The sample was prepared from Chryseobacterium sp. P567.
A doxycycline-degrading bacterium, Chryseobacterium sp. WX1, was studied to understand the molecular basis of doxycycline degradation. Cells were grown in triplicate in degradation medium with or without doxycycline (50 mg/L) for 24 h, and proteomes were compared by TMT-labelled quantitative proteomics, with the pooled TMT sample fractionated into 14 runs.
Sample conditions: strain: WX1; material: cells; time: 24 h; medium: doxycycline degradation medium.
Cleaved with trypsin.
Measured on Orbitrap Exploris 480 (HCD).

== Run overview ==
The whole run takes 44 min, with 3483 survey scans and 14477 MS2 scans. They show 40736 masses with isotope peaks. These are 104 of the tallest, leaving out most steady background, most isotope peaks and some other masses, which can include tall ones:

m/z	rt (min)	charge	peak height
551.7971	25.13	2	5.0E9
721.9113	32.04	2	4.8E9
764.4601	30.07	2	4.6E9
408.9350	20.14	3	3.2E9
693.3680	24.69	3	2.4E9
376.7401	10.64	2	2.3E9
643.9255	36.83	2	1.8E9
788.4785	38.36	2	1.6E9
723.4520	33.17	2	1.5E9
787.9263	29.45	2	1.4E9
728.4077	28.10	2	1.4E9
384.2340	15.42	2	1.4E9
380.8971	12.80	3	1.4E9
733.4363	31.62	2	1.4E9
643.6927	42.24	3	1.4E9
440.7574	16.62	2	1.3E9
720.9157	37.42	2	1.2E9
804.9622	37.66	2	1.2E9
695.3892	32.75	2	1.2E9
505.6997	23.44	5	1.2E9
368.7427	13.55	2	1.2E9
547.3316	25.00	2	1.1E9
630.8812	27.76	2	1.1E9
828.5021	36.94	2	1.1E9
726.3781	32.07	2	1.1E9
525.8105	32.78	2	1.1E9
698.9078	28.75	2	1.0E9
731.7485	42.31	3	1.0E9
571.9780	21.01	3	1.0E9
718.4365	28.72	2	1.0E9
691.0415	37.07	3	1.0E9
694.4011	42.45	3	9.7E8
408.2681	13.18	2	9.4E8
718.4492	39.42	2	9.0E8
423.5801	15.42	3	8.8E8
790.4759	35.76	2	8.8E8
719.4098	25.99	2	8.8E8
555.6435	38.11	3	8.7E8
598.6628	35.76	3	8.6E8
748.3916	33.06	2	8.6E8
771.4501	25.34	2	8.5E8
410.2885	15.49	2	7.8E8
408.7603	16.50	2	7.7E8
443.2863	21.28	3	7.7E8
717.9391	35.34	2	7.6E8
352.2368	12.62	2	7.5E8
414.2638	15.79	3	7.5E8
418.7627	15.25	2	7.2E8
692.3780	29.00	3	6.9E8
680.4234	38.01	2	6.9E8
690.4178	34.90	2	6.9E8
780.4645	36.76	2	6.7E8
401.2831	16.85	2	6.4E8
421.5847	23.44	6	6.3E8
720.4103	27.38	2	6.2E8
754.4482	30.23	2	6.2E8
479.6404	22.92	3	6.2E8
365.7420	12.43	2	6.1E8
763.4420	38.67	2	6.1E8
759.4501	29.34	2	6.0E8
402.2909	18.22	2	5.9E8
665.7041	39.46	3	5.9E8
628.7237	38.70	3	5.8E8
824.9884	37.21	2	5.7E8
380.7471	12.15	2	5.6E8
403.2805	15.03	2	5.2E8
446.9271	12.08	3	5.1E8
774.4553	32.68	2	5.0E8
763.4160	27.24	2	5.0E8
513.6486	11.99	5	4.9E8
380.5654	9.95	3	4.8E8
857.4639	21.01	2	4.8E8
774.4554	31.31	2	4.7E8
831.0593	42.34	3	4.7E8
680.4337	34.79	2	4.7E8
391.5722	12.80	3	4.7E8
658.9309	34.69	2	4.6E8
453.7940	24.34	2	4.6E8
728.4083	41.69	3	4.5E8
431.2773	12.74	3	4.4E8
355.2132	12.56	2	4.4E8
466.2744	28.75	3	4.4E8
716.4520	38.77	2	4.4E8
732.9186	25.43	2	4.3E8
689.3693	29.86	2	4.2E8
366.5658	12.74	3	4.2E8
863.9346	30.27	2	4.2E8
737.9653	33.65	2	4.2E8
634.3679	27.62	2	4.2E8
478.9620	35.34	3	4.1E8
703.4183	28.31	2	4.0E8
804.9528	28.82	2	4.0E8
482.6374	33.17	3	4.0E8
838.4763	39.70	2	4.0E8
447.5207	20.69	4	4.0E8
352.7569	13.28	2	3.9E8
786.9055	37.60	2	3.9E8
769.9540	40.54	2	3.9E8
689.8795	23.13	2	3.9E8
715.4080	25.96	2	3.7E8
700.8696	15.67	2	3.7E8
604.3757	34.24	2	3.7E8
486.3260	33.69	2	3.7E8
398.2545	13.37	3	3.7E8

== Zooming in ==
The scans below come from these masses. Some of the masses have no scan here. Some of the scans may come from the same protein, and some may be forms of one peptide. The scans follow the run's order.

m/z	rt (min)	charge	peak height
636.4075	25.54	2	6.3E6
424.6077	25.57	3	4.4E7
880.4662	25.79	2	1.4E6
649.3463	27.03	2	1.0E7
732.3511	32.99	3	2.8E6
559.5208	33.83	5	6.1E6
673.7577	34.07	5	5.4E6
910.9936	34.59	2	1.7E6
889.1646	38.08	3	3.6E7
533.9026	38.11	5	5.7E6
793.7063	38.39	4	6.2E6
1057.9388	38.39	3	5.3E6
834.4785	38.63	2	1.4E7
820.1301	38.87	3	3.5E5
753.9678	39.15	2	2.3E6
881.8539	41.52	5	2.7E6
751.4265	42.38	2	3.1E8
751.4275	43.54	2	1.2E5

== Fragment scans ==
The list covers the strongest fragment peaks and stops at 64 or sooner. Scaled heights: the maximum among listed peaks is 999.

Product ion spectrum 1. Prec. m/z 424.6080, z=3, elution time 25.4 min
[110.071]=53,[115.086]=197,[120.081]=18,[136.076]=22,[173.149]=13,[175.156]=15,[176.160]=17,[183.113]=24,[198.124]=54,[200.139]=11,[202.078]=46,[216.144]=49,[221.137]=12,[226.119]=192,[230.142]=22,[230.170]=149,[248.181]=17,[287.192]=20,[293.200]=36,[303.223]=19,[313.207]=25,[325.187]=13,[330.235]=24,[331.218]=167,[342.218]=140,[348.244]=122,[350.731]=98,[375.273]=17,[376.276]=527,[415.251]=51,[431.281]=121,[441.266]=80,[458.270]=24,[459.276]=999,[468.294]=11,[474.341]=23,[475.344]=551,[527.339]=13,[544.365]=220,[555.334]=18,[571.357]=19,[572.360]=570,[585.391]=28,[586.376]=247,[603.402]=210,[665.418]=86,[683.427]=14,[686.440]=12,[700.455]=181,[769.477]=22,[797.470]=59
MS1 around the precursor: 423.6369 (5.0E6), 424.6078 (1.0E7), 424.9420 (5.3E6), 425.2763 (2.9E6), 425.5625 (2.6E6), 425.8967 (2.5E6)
Explained peaks:
| m/z | ion |
|---|---|
| 376.28 | y_1 |
| 475.34 | y_2 |
| 603.40 | y_3 |
| 700.46 | y_4 |
| 350.73 | y_4 2+ |
| 331.22 | b_1 |
| 459.28 | b_2 |
| 572.36 | b_3 |
| 797.47 | b_5 |
| 585.39 | y_3-H2O |
| 586.38 | y_3-NH3 |
| 683.43 | y_4-NH3 |
| 342.22 | y_4-NH3 2+ |
| 441.27 | b_2-H2O |
| 555.33 | b_3-NH3 |
| 303.22 | a_1 |
| 431.28 | a_2 |
| 544.37 | a_3 |
| 769.48 | a_5 |
| 198.12 | internal PQ-CO |
| 226.12 | internal PQ |
| 325.19 | internal PQV |
| 230.17 | cleaved tag |
First choice: (+229.16)-TQLPQVK(+229.16) (prob. 0.99)
Protein: Peptidylprolyl isomerase (EU348_16520, A0A411DQT4, Chryseobacterium indologenes)

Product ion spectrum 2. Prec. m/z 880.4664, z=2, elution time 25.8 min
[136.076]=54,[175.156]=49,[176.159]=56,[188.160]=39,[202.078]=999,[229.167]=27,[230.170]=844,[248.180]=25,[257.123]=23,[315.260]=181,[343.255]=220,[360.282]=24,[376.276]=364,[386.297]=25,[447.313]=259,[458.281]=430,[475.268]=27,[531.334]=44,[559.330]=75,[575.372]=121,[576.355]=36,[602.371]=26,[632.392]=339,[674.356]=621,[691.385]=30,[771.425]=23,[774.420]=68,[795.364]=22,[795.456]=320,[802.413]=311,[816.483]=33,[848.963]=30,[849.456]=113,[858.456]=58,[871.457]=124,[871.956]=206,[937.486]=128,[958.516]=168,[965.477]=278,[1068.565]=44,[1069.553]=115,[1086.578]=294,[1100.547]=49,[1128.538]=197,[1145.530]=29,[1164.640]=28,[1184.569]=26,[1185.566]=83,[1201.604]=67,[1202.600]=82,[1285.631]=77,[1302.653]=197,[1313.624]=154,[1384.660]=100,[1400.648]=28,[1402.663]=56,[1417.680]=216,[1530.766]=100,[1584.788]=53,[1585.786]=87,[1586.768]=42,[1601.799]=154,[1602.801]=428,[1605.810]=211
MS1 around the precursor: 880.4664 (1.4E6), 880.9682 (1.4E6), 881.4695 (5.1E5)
Explained peaks:
| m/z | ion |
|---|---|
| 376.28 | y_1 |
| 447.31 | y_2 |
| 575.37 | y_3 |
| 632.39 | y_4 |
| 795.46 | y_5 |
| 958.52 | y_6 |
| 1086.58 | y_7 |
| 1201.60 | y_8 |
| 1302.65 | y_9 |
| 1417.68 | y_10 |
| 343.26 | b_1 |
| 458.28 | b_2 |
| 559.33 | b_3 |
| 674.36 | b_4 |
| 802.41 | b_5 |
| 965.48 | b_6 |
| 1128.54 | b_7 |
| 1185.57 | b_8 |
| 1313.62 | b_9 |
| 1384.66 | b_10 |
| 1069.55 | y_7-NH3 |
| 1184.57 | y_8-NH3 |
| 1285.63 | y_9-NH3 |
| 1400.65 | y_10-NH3 |
| 315.26 | a_1 |
| 531.33 | a_3 |
| 774.42 | a_5 |
| 937.49 | a_6 |
| 1100.55 | a_7 |
| 871.46 | precursor-H2O 2+ |
| 871.96 | precursor-NH3 2+ |
| 257.12 | internal GQA |
| 136.08 | imm(Y) |
| 230.17 | cleaved tag |
| 1202.60 | y_8 iso1 |
First choice: (+229.16)-IDTDQYYGQAK(+229.16) (prob. 0.99)
Protein: Peptidylprolyl isomerase (EU348_16520, A0A411DQT4, Chryseobacterium indologenes)

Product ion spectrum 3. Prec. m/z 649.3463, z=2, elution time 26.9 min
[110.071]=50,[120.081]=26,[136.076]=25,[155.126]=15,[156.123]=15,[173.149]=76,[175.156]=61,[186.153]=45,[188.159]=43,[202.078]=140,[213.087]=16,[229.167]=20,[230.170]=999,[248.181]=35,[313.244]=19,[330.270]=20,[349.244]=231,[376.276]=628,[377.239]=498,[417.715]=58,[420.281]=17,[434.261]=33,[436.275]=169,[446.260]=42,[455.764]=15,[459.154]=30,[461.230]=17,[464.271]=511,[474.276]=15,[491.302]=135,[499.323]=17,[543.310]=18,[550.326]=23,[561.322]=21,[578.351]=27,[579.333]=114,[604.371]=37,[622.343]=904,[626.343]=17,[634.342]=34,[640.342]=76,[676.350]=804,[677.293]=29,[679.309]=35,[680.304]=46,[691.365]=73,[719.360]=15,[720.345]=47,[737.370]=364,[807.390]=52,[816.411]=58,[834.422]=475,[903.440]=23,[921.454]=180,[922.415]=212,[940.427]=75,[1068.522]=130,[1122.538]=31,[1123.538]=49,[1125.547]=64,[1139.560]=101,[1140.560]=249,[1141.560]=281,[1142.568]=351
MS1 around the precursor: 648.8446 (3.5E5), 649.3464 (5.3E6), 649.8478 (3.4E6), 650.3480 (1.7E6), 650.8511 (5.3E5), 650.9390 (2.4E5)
Explained peaks:
| m/z | ion |
|---|---|
| 376.28 | y_1 |
| 491.30 | y_2 |
| 622.34 | y_3 |
| 737.37 | y_4 |
| 834.42 | y_5 |
| 417.72 | y_5 2+ |
| 921.45 | y_6 |
| 461.23 | y_6 2+ |
| 377.24 | b_1 |
| 464.27 | b_2 |
| 561.32 | b_3 |
| 676.35 | b_4 |
| 807.39 | b_5 |
| 922.42 | b_6 |
| 474.28 | y_2-NH3 |
| 719.36 | y_4-H2O |
| 720.35 | y_4-NH3 |
| 816.41 | y_5-H2O |
| 903.44 | y_6-H2O |
| 446.26 | b_2-H2O |
| 543.31 | b_3-H2O |
| 349.24 | a_1 |
| 436.28 | a_2 |
| 640.34 | precursor-H2O 2+ |
| 213.09 | internal PN(+0.98) |
| 459.15 | internal PN(+0.98)MD |
| 120.08 | imm(F) |
| 230.17 | cleaved tag |
First choice: (+229.16)-FSPN(+0.98)MDK(+229.16) (prob. 0.99)
Protein: Succinate--CoA ligase [ADP-forming] subunit beta (sucC, A0A411DKH7, Chryseobacterium indologenes)

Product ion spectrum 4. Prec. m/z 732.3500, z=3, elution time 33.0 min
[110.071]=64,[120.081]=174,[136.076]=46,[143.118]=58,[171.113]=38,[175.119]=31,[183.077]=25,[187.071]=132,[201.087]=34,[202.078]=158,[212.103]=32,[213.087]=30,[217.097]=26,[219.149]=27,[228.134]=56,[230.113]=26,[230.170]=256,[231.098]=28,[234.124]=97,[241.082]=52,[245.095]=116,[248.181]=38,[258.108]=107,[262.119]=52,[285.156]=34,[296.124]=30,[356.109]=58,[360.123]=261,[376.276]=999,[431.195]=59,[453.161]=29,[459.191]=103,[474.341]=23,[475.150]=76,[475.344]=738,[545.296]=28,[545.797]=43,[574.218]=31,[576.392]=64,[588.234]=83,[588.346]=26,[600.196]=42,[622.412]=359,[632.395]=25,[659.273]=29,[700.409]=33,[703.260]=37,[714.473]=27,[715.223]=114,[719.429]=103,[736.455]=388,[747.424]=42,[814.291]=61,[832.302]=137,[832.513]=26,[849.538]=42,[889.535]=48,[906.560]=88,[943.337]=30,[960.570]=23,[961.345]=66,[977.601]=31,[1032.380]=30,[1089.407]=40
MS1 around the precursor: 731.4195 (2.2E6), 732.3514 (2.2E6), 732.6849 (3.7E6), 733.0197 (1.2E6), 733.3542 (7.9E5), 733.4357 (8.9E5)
Explained peaks:
| m/z | ion |
|---|---|
| 376.28 | y_1 |
| 475.34 | y_2 |
| 622.41 | y_3 |
| 736.46 | y_4 |
| 849.54 | y_5 |
| 906.56 | y_6 |
| 977.60 | y_7 |
| 832.30 | b_7 |
| 961.35 | b_8 |
| 1032.38 | b_9 |
| 1089.41 | b_10 |
| 719.43 | y_4-NH3 |
| 832.51 | y_5-NH3 |
| 889.54 | y_6-NH3 |
| 960.57 | y_7-NH3 |
| 241.08 | b_2-H2O |
| 356.11 | b_3-H2O |
| 453.16 | b_4-H2O |
| 600.20 | b_5-H2O |
| 715.22 | b_6-H2O |
| 814.29 | b_7-H2O |
| 943.34 | b_8-H2O |
| 231.10 | a_2 |
| 143.12 | internal GL-CO |
| 171.11 | internal GL |
| 183.08 | internal EA-H2O |
| 187.07 | internal GE |
| 201.09 | internal EA |
| 213.09 | internal DP |
| 228.13 | internal LN |
| 234.12 | internal NF-CO |
| 245.10 | internal PM(+15.99) |
| 258.11 | internal EAG |
| 262.12 | internal NF |
| 285.16 | internal GLN |
| 360.12 | internal DPM(+15.99) |
| 459.19 | internal PM(+15.99)DV |
| 475.15 | internal DPM(+15.99)D |
| 588.23 | internal PM(+15.99)DVE |
| 659.27 | internal PM(+15.99)DVEA |
| 120.08 | imm(F) |
| 230.17 | cleaved tag |
First choice: EEDPM(+15.99)DVEAGEAGLNFVK(+229.16) (prob. 0.99)
Protein: Succinate--CoA ligase [ADP-forming] subunit beta (sucC, A0A411DKH7, Chryseobacterium indologenes)

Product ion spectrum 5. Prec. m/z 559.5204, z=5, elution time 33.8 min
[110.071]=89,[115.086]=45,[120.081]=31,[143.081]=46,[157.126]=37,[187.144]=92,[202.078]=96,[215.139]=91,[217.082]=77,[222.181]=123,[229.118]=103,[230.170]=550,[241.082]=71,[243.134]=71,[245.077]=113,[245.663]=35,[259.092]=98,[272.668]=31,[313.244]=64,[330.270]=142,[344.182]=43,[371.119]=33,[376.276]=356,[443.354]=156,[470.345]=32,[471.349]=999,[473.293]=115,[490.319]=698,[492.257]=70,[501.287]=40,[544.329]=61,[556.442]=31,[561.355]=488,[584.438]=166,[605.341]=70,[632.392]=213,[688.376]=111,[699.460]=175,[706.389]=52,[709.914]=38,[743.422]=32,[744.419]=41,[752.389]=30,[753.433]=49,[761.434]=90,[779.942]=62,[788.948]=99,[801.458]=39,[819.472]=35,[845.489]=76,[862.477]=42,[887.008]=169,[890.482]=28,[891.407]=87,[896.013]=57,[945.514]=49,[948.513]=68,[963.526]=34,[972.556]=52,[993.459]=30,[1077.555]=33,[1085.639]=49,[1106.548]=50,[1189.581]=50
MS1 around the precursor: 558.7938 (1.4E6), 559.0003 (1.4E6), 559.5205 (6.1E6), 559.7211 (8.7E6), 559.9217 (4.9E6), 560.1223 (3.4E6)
Explained peaks:
| m/z | ion |
|---|---|
| 376.28 | y_1 |
| 490.32 | y_2 |
| 245.66 | y_2 2+ |
| 561.36 | y_3 |
| 632.39 | y_4 |
| 761.43 | y_5 |
| 890.48 | y_6 |
| 471.35 | b_2 |
| 584.44 | b_3 |
| 699.46 | b_4 |
| 972.56 | b_7 |
| 1085.64 | b_8 |
| 709.91 | b_11 2+ |
| 753.43 | b_12 2+ |
| 788.95 | b_13 2+ |
| 845.49 | b_14 2+ |
| 896.01 | b_15 2+ |
| 473.29 | y_2-NH3 |
| 544.33 | y_3-NH3 |
| 272.67 | y_3-NH3 2+ |
| 743.42 | y_5-H2O |
| 779.94 | b_13-H2O 2+ |
| 887.01 | b_15-H2O 2+ |
| 330.27 | a_1 |
| 443.35 | a_2 |
| 556.44 | a_3 |
| 115.09 | internal AA-CO |
| 143.08 | internal AA |
| 187.14 | internal IT-CO |
| 215.14 | internal IT |
| 217.08 | internal ES |
| 229.12 | internal ID |
| 241.08 | internal EE-H2O |
| 243.13 | internal LE |
| 245.08 | internal DE |
| 259.09 | internal EE |
| 344.18 | internal TLE |
| 492.26 | internal PVHSA |
| 605.34 | internal PVHSAI |
| 110.07 | imm(H) |
| 230.17 | cleaved tag |
First choice: K(+229.16)LIDESGLPVHSAITLEEAANK(+229.16) (prob. 0.90) / (+229.16)-KLIDESGLPVHSAITLEEAANK(+229.16) (prob. 0.05)
Protein: Succinate--CoA ligase [ADP-forming] subunit beta (sucC, A0A411DKH7, Chryseobacterium indologenes)

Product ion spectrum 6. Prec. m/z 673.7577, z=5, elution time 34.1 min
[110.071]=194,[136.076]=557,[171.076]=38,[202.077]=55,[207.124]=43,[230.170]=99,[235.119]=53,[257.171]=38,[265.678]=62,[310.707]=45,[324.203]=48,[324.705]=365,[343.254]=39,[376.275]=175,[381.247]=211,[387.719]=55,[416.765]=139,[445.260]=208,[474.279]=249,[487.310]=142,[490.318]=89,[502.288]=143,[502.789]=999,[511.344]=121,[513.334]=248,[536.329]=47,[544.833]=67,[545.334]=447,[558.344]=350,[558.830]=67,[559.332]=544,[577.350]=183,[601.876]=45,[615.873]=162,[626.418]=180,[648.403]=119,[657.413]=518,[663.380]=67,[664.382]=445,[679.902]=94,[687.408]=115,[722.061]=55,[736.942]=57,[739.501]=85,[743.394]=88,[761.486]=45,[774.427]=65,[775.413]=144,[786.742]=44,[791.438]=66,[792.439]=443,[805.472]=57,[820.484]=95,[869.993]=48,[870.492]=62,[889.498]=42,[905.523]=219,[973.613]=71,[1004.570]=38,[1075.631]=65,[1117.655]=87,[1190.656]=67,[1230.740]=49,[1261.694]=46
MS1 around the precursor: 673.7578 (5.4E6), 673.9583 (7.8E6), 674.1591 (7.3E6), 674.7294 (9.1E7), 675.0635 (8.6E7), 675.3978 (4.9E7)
Explained peaks:
| m/z | ion |
|---|---|
| 376.28 | y_1 |
| 513.33 | y_2 |
| 257.17 | y_2 2+ |
| 626.42 | y_3 |
| 739.50 | y_4 |
| 973.61 | y_6 |
| 487.31 | y_6 2+ |
| 687.41 | y_10 2+ |
| 736.94 | y_11 2+ |
| 805.47 | y_12 2+ |
| 869.99 | y_13 2+ |
| 743.39 | y_18 3+ |
| 445.26 | b_2 |
| 558.34 | b_3 |
| 657.41 | b_4 |
| 889.50 | b_6-H2O |
| 110.07 | imm(H) |
| 136.08 | imm(Y) |
| 230.17 | cleaved tag |
| 870.49 | y_13 2+ iso1 |
First choice: (+229.16)-NTIVYSTEGGM(+15.99)DIEHVAEVTPHLIHK(+229.16) (prob. 0.99)
Protein: Succinate--CoA ligase [ADP-forming] subunit beta (sucC, A0A411DKH7, Chryseobacterium indologenes)

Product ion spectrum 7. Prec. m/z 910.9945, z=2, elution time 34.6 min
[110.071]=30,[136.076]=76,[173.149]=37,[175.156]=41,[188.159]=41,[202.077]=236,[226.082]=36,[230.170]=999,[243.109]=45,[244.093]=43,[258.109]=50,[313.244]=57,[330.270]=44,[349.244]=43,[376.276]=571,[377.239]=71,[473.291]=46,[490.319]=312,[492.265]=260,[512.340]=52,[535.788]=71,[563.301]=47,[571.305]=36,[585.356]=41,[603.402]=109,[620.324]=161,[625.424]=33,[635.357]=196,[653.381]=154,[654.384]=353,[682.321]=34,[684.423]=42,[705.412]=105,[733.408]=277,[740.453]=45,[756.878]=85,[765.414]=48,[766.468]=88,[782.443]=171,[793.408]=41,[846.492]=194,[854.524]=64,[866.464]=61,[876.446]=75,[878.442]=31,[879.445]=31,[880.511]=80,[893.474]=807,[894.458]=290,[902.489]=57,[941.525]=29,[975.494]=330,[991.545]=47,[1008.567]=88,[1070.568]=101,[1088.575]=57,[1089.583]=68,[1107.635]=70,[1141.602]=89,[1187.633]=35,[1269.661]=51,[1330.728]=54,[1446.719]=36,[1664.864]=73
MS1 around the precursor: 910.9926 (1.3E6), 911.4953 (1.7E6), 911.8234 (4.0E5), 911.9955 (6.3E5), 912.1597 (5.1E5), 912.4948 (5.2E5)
Explained peaks:
| m/z | ion |
|---|---|
| 376.28 | y_1 |
| 635.36 | y_4 |
| 878.44 | y_7 |
| 975.49 | y_8 |
| 1088.58 | y_9 |
| 377.24 | b_1 |
| 492.27 | b_2 |
| 563.30 | b_3 |
| 620.32 | b_4 |
| 733.41 | b_5 |
| 846.49 | b_6 |
| 473.29 | y_2-H2O |
| 1070.57 | y_9-H2O |
| 535.79 | y_9-H2O 2+ |
| 349.24 | a_1 |
| 705.41 | a_5 |
| 244.09 | internal N(+0.98)AG |
| 230.17 | cleaved tag |
| 879.45 | y_7 iso1 |
| 1089.58 | y_9 iso1 |
First choice: (+229.16)-FN(+0.98)AGIIPGADGSDK(+229.16) (prob. 0.99)
Protein: Peptidylprolyl isomerase (EU348_16520, A0A411DQT4, Chryseobacterium indologenes)

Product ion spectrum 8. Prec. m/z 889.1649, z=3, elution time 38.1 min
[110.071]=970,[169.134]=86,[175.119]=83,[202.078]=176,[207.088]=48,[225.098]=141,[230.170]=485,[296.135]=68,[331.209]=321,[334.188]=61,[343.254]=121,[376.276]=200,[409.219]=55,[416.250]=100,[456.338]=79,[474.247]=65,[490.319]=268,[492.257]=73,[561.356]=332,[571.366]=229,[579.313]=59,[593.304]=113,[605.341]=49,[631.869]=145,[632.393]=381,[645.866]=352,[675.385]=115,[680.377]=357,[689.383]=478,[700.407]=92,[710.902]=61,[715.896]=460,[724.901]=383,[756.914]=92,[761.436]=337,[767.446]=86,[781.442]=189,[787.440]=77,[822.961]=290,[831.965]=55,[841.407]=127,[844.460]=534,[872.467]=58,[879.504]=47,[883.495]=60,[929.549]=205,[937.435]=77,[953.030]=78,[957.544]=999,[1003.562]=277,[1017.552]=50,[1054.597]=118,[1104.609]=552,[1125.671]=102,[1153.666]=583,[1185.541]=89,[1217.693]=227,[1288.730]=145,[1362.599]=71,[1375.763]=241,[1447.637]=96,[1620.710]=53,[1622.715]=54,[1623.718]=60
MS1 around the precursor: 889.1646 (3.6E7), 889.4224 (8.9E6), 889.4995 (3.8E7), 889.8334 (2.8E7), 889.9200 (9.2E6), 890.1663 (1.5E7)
Relative to scan 5, the neutral mass is about 128.09 Da lighter. Recurring here: that scan's y_1, y_2, y_3, y_4 and y_5. Moved by the same mass: scan 5's b_2 to 343.25 (b_1 here), b_3 to 456.34 (b_2 here), b_4 to 571.37 (b_3 here), b_7 to 844.46 (b_6 here), b_8 to 957.54 (b_7 here).
Explained peaks:
| m/z | ion |
|---|---|
| 376.28 | y_1 |
| 490.32 | y_2 |
| 561.36 | y_3 |
| 632.39 | y_4 |
| 761.44 | y_5 |
| 1003.56 | y_7 |
| 1104.61 | y_8 |
| 1217.69 | y_9 |
| 1288.73 | y_10 |
| 1375.76 | y_11 |
| 756.91 | y_12 2+ |
| 343.25 | b_1 |
| 456.34 | b_2 |
| 571.37 | b_3 |
| 700.41 | b_4 |
| 787.44 | b_5 |
| 844.46 | b_6 |
| 957.54 | b_7 |
| 1054.60 | b_8 |
| 1153.67 | b_9 |
| 645.87 | b_10 2+ |
| 689.38 | b_11 2+ |
| 724.90 | b_12 2+ |
| 781.44 | b_13 2+ |
| 831.97 | b_14 2+ |
| 953.03 | b_16 2+ |
| 1017.55 | b_17 2+ |
| 872.47 | y_6-H2O |
| 680.38 | b_11-H2O 2+ |
| 715.90 | b_12-H2O 2+ |
| 822.96 | b_14-H2O 2+ |
| 879.50 | b_15-H2O 2+ |
| 929.55 | a_7 |
| 1125.67 | a_9 |
| 883.50 | precursor-NH3 3+ |
| 207.09 | internal HS-H2O |
| 225.10 | internal HS |
| 296.14 | internal HSA |
| 334.19 | internal PVH |
| 409.22 | internal HSAI |
| 492.26 | internal PVHSA |
| 605.34 | internal PVHSAI |
| 110.07 | imm(H) |
| 230.17 | cleaved tag |
First choice: (+229.16)-LIDESGLPVHSAITLEEAANK(+229.16) (prob. 0.99)
Protein: Succinate--CoA ligase [ADP-forming] subunit beta (sucC, A0A411DKH7, Chryseobacterium indologenes)

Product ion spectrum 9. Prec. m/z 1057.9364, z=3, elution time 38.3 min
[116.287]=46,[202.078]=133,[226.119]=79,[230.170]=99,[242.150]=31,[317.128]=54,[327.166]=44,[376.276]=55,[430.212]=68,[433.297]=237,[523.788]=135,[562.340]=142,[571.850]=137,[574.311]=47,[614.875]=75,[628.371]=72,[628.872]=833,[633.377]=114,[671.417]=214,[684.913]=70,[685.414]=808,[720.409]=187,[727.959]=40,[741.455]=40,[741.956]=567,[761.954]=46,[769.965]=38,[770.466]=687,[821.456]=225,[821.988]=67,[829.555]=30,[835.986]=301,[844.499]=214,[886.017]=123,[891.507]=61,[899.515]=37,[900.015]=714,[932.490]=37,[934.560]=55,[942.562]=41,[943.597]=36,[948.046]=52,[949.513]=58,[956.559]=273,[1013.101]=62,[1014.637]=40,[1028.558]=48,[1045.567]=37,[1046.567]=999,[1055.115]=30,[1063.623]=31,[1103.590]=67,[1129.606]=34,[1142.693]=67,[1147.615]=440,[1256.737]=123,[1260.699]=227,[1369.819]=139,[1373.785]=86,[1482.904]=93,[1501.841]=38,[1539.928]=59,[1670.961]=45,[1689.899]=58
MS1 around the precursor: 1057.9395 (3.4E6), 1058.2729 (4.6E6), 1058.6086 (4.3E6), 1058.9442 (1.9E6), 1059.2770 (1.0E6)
Explained peaks:
| m/z | ion |
|---|---|
| 376.28 | y_1 |
| 433.30 | y_2 |
| 562.34 | y_3 |
| 633.38 | y_4 |
| 720.41 | y_5 |
| 821.46 | y_6 |
| 949.51 | y_7 |
| 1046.57 | y_8 |
| 523.79 | y_8 2+ |
| 1147.62 | y_9 |
| 574.31 | y_9 2+ |
| 1260.70 | y_10 |
| 1373.79 | y_11 |
| 1501.84 | y_12 |
| 1689.90 | y_14 |
| 829.56 | b_3 |
| 943.60 | b_4 |
| 1014.64 | b_5 |
| 1142.69 | b_6 |
| 571.85 | b_6 2+ |
| 1256.74 | b_7 |
| 628.87 | b_7 2+ |
| 1369.82 | b_8 |
| 685.41 | b_8 2+ |
| 1482.90 | b_9 |
| 741.96 | b_9 2+ |
| 1539.93 | b_10 |
| 770.47 | b_10 2+ |
| 1670.96 | b_11 |
| 835.99 | b_11 2+ |
| 900.02 | b_12 2+ |
| 956.56 | b_13 2+ |
| 1013.10 | b_14 2+ |
| 1063.62 | b_15 2+ |
| 932.49 | y_7-NH3 |
| 1028.56 | y_8-H2O |
| 1129.61 | y_9-H2O |
| 761.95 | b_10-NH3 2+ |
| 891.51 | b_12-NH3 2+ |
| 948.05 | b_13-NH3 2+ |
| 1055.12 | b_15-NH3 2+ |
| 226.12 | internal PQ |
| 242.15 | internal QL |
| 317.13 | internal GMQ |
| 327.17 | internal TPQ |
| 430.21 | internal IGMQ |
| 230.17 | cleaved tag |
First choice: (+229.16)-LK(+229.16)ENAQNIIGMQLITPQTSAEGK(+229.16) (prob. 0.99)
Protein: Succinate--CoA ligase [ADP-forming] subunit beta (sucC, A0A411DKH7, Chryseobacterium indologenes)

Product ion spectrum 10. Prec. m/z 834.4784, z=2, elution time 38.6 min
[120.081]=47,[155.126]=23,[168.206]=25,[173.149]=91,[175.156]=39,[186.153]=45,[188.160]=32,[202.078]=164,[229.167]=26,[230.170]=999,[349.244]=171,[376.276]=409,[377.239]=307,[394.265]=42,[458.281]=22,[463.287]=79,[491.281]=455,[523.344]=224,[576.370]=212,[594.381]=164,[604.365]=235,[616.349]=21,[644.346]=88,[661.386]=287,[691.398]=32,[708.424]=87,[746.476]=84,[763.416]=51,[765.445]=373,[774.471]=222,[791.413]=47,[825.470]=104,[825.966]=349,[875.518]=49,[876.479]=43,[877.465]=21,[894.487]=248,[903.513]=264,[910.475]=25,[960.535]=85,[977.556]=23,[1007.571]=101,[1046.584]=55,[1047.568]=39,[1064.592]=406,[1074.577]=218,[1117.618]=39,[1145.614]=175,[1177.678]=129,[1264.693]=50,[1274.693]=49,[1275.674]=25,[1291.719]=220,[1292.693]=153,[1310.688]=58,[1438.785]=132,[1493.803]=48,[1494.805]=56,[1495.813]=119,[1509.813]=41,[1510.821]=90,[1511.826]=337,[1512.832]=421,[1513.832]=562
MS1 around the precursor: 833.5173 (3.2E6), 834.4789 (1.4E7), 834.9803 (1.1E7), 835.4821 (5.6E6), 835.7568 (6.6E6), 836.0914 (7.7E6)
Explained peaks:
| m/z | ion |
|---|---|
| 376.28 | y_1 |
| 523.34 | y_2 |
| 594.38 | y_3 |
| 708.42 | y_4 |
| 765.45 | y_5 |
| 894.49 | y_6 |
| 1007.57 | y_7 |
| 1064.59 | y_8 |
| 1177.68 | y_9 |
| 1291.72 | y_10 |
| 377.24 | b_1 |
| 491.28 | b_2 |
| 604.37 | b_3 |
| 661.39 | b_4 |
| 774.47 | b_5 |
| 903.51 | b_6 |
| 960.54 | b_7 |
| 1074.58 | b_8 |
| 1145.61 | b_9 |
| 1292.69 | b_10 |
| 691.40 | y_4-NH3 |
| 876.48 | y_6-H2O |
| 877.47 | y_6-NH3 |
| 1046.58 | y_8-H2O |
| 1047.57 | y_8-NH3 |
| 349.24 | a_1 |
| 463.29 | a_2 |
| 576.37 | a_3 |
| 746.48 | a_5 |
| 875.52 | a_6 |
| 1117.62 | a_9 |
| 1264.69 | a_10 |
| 825.47 | precursor-H2O 2+ |
| 825.97 | precursor-NH3 2+ |
| 120.08 | imm(F) |
| 230.17 | cleaved tag |
First choice: (+229.16)-FNLGLEGNAFK(+229.16) (prob. 0.99)
Protein: Succinate--CoA ligase [ADP-forming] subunit beta (sucC, A0A411DKH7, Chryseobacterium indologenes)

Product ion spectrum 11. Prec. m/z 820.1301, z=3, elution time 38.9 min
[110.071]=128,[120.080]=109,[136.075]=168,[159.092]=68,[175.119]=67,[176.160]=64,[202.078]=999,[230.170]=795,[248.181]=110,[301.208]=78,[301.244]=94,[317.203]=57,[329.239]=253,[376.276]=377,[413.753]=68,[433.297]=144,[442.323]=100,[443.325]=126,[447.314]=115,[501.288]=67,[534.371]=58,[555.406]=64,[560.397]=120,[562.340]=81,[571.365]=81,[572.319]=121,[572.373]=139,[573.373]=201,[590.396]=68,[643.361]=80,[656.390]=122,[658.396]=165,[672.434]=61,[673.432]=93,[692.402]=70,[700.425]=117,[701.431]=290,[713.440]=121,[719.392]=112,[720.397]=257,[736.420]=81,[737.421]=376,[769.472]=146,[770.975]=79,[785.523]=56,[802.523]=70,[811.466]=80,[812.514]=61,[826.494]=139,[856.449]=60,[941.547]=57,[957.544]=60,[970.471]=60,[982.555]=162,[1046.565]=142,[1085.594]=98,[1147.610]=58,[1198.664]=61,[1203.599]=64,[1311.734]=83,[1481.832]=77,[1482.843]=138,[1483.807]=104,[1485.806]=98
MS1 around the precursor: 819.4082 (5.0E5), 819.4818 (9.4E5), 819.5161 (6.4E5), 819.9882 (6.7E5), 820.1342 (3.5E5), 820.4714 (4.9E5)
Compared with scan 9, this peptide measures about 713.42 Da lighter. Shared peaks include that scan's y_1, y_2, y_3, y_5, y_8 and y_9. Moved by the same mass: that scan's b_8 to 656.39 (b_4 here), b_9 to 769.47 (b_5 here), b_10 to 826.49 (b_6 here), b_11 to 957.54 (b_7 here).
Explained peaks:
| m/z | ion |
|---|---|
| 376.28 | y_1 |
| 433.30 | y_2 |
| 562.34 | y_3 |
| 720.40 | y_5 |
| 1046.57 | y_8 |
| 1147.61 | y_9 |
| 301.21 | b_1 |
| 656.39 | b_4 |
| 769.47 | b_5 |
| 826.49 | b_6 |
| 957.54 | b_7 |
| 1085.59 | b_8 |
| 1198.66 | b_9 |
| 1483.81 | y_12-H2O |
| 230.17 | cleaved tag |
First choice: (+229.16)-AQNIIGMQLITPQTSAEGK(+229.16) (prob. 0.99)
Protein: Succinate--CoA ligase [ADP-forming] subunit beta (sucC, A0A411DKH7, Chryseobacterium indologenes)

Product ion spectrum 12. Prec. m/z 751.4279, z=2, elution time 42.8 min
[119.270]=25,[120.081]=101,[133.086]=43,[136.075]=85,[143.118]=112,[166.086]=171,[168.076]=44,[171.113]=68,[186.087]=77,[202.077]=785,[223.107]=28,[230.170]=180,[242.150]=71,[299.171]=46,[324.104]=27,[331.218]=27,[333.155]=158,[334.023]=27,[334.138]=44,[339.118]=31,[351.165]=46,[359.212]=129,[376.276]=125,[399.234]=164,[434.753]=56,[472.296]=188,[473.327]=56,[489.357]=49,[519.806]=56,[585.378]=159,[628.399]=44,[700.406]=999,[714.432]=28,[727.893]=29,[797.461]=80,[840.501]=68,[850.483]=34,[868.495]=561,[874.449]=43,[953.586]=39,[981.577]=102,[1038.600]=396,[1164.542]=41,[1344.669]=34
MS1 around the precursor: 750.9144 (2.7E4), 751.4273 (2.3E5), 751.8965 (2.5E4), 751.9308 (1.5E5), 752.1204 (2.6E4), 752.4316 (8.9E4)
Explained peaks:
| m/z | ion |
|---|---|
| 166.09 | y_1 |
| 223.11 | y_2 |
| 351.17 | y_3 |
| 359.21 | b_1 |
| 472.30 | b_2 |
| 585.38 | b_3 |
| 700.41 | b_4 |
| 797.46 | b_5 |
| 868.50 | b_6 |
| 981.58 | b_7 |
| 1038.60 | b_8 |
| 333.16 | y_3-H2O |
| 334.14 | y_3-NH3 |
| 850.48 | b_6-H2O |
| 331.22 | a_1 |
| 840.50 | a_6 |
| 953.59 | a_7 |
| 143.12 | internal LG-CO |
| 171.11 | internal LG |
| 186.09 | internal QG |
| 242.15 | internal LQ |
| 299.17 | internal GLQ |
| 120.08 | imm(F) |
| 230.17 | cleaved tag |
First choice: (+229.16)-EIIDPALGLQGF (prob. 0.50) / (+229.16)-ELIDPAIGLQGF (prob. 0.50)
Protein: Succinate--CoA ligase [ADP-forming] subunit beta (sucC, A0A411DKH7, Chryseobacterium indologenes)

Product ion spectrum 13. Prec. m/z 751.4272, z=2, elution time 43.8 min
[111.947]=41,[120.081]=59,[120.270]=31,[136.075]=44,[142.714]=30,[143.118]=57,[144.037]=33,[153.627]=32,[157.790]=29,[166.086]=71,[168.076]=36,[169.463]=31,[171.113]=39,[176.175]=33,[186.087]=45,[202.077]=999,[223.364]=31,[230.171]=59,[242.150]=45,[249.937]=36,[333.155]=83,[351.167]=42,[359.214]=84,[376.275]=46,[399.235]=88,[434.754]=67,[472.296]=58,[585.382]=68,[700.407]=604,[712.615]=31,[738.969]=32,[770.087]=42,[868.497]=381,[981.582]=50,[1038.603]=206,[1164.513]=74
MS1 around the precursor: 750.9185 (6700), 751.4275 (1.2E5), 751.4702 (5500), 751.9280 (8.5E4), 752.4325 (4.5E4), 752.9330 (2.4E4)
Explained peaks:
| m/z | ion |
|---|---|
| 166.09 | y_1 |
| 351.17 | y_3 |
| 359.21 | b_1 |
| 472.30 | b_2 |
| 585.38 | b_3 |
| 700.41 | b_4 |
| 868.50 | b_6 |
| 981.58 | b_7 |
| 1038.60 | b_8 |
| 333.16 | y_3-H2O |
| 143.12 | internal LG-CO |
| 171.11 | internal LG |
| 186.09 | internal QG |
| 242.15 | internal LQ |
| 120.08 | imm(F) |
| 230.17 | cleaved tag |
First choice: (+229.16)-EIIDPALGLQGF (prob. 0.50) / (+229.16)-ELIDPAIGLQGF (prob. 0.50)
Protein: Succinate--CoA ligase [ADP-forming] subunit beta (sucC, A0A411DKH7, Chryseobacterium indologenes)

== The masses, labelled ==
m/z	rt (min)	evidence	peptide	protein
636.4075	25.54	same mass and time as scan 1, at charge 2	(+229.16)-TQLPQVK(+229.16)	Peptidylprolyl isomerase (A0A411DQT4)
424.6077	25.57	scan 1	(+229.16)-TQLPQVK(+229.16)	Peptidylprolyl isomerase (A0A411DQT4)
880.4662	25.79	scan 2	(+229.16)-IDTDQYYGQAK(+229.16)	Peptidylprolyl isomerase (A0A411DQT4)
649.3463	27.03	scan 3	(+229.16)-FSPN(+0.98)MDK(+229.16)	sucC
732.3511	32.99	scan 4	EEDPM(+15.99)DVEAGEAGLNFVK(+229.16)	sucC
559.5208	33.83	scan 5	K(+229.16)LIDESGLPVHSAITLEEAANK(+229.16) (site uncertain)	sucC
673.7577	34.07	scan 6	(+229.16)-NTIVYSTEGGM(+15.99)DIEHVAEVTPHLIHK(+229.16)	sucC
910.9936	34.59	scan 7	(+229.16)-FN(+0.98)AGIIPGADGSDK(+229.16)	Peptidylprolyl isomerase (A0A411DQT4)
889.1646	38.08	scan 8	(+229.16)-LIDESGLPVHSAITLEEAANK(+229.16)	sucC
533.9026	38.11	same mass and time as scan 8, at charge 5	(+229.16)-LIDESGLPVHSAITLEEAANK(+229.16)	sucC
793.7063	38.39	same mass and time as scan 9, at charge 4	(+229.16)-LK(+229.16)ENAQNIIGMQLITPQTSAEGK(+229.16)	sucC
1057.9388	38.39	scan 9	(+229.16)-LK(+229.16)ENAQNIIGMQLITPQTSAEGK(+229.16)	sucC
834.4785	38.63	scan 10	(+229.16)-FNLGLEGNAFK(+229.16)	sucC
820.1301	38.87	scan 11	(+229.16)-AQNIIGMQLITPQTSAEGK(+229.16)	sucC
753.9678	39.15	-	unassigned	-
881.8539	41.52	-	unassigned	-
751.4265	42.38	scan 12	(+229.16)-EIIDPALGLQGF (I or L uncertain)	sucC
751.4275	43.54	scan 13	(+229.16)-EIIDPALGLQGF (I or L uncertain)	sucC

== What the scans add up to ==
- Scans 1, 2 and 7: 3 peptides of Peptidylprolyl isomerase (EU348_16520, A0A411DQT4, Chryseobacterium indologenes). These scans cover residues 137-147, 171-177 and 335-348 of its 455 residues.
- Scans 3, 4, 5, 6, 8, 9, 10, 11, 12 and 13: 9 peptides of Succinate--CoA ligase [ADP-forming] subunit beta (sucC, A0A411DKH7, Chryseobacterium indologenes). These scans cover residues 66-95, 130-167, 174-184, 246-263 and 369-390 of its 396 residues.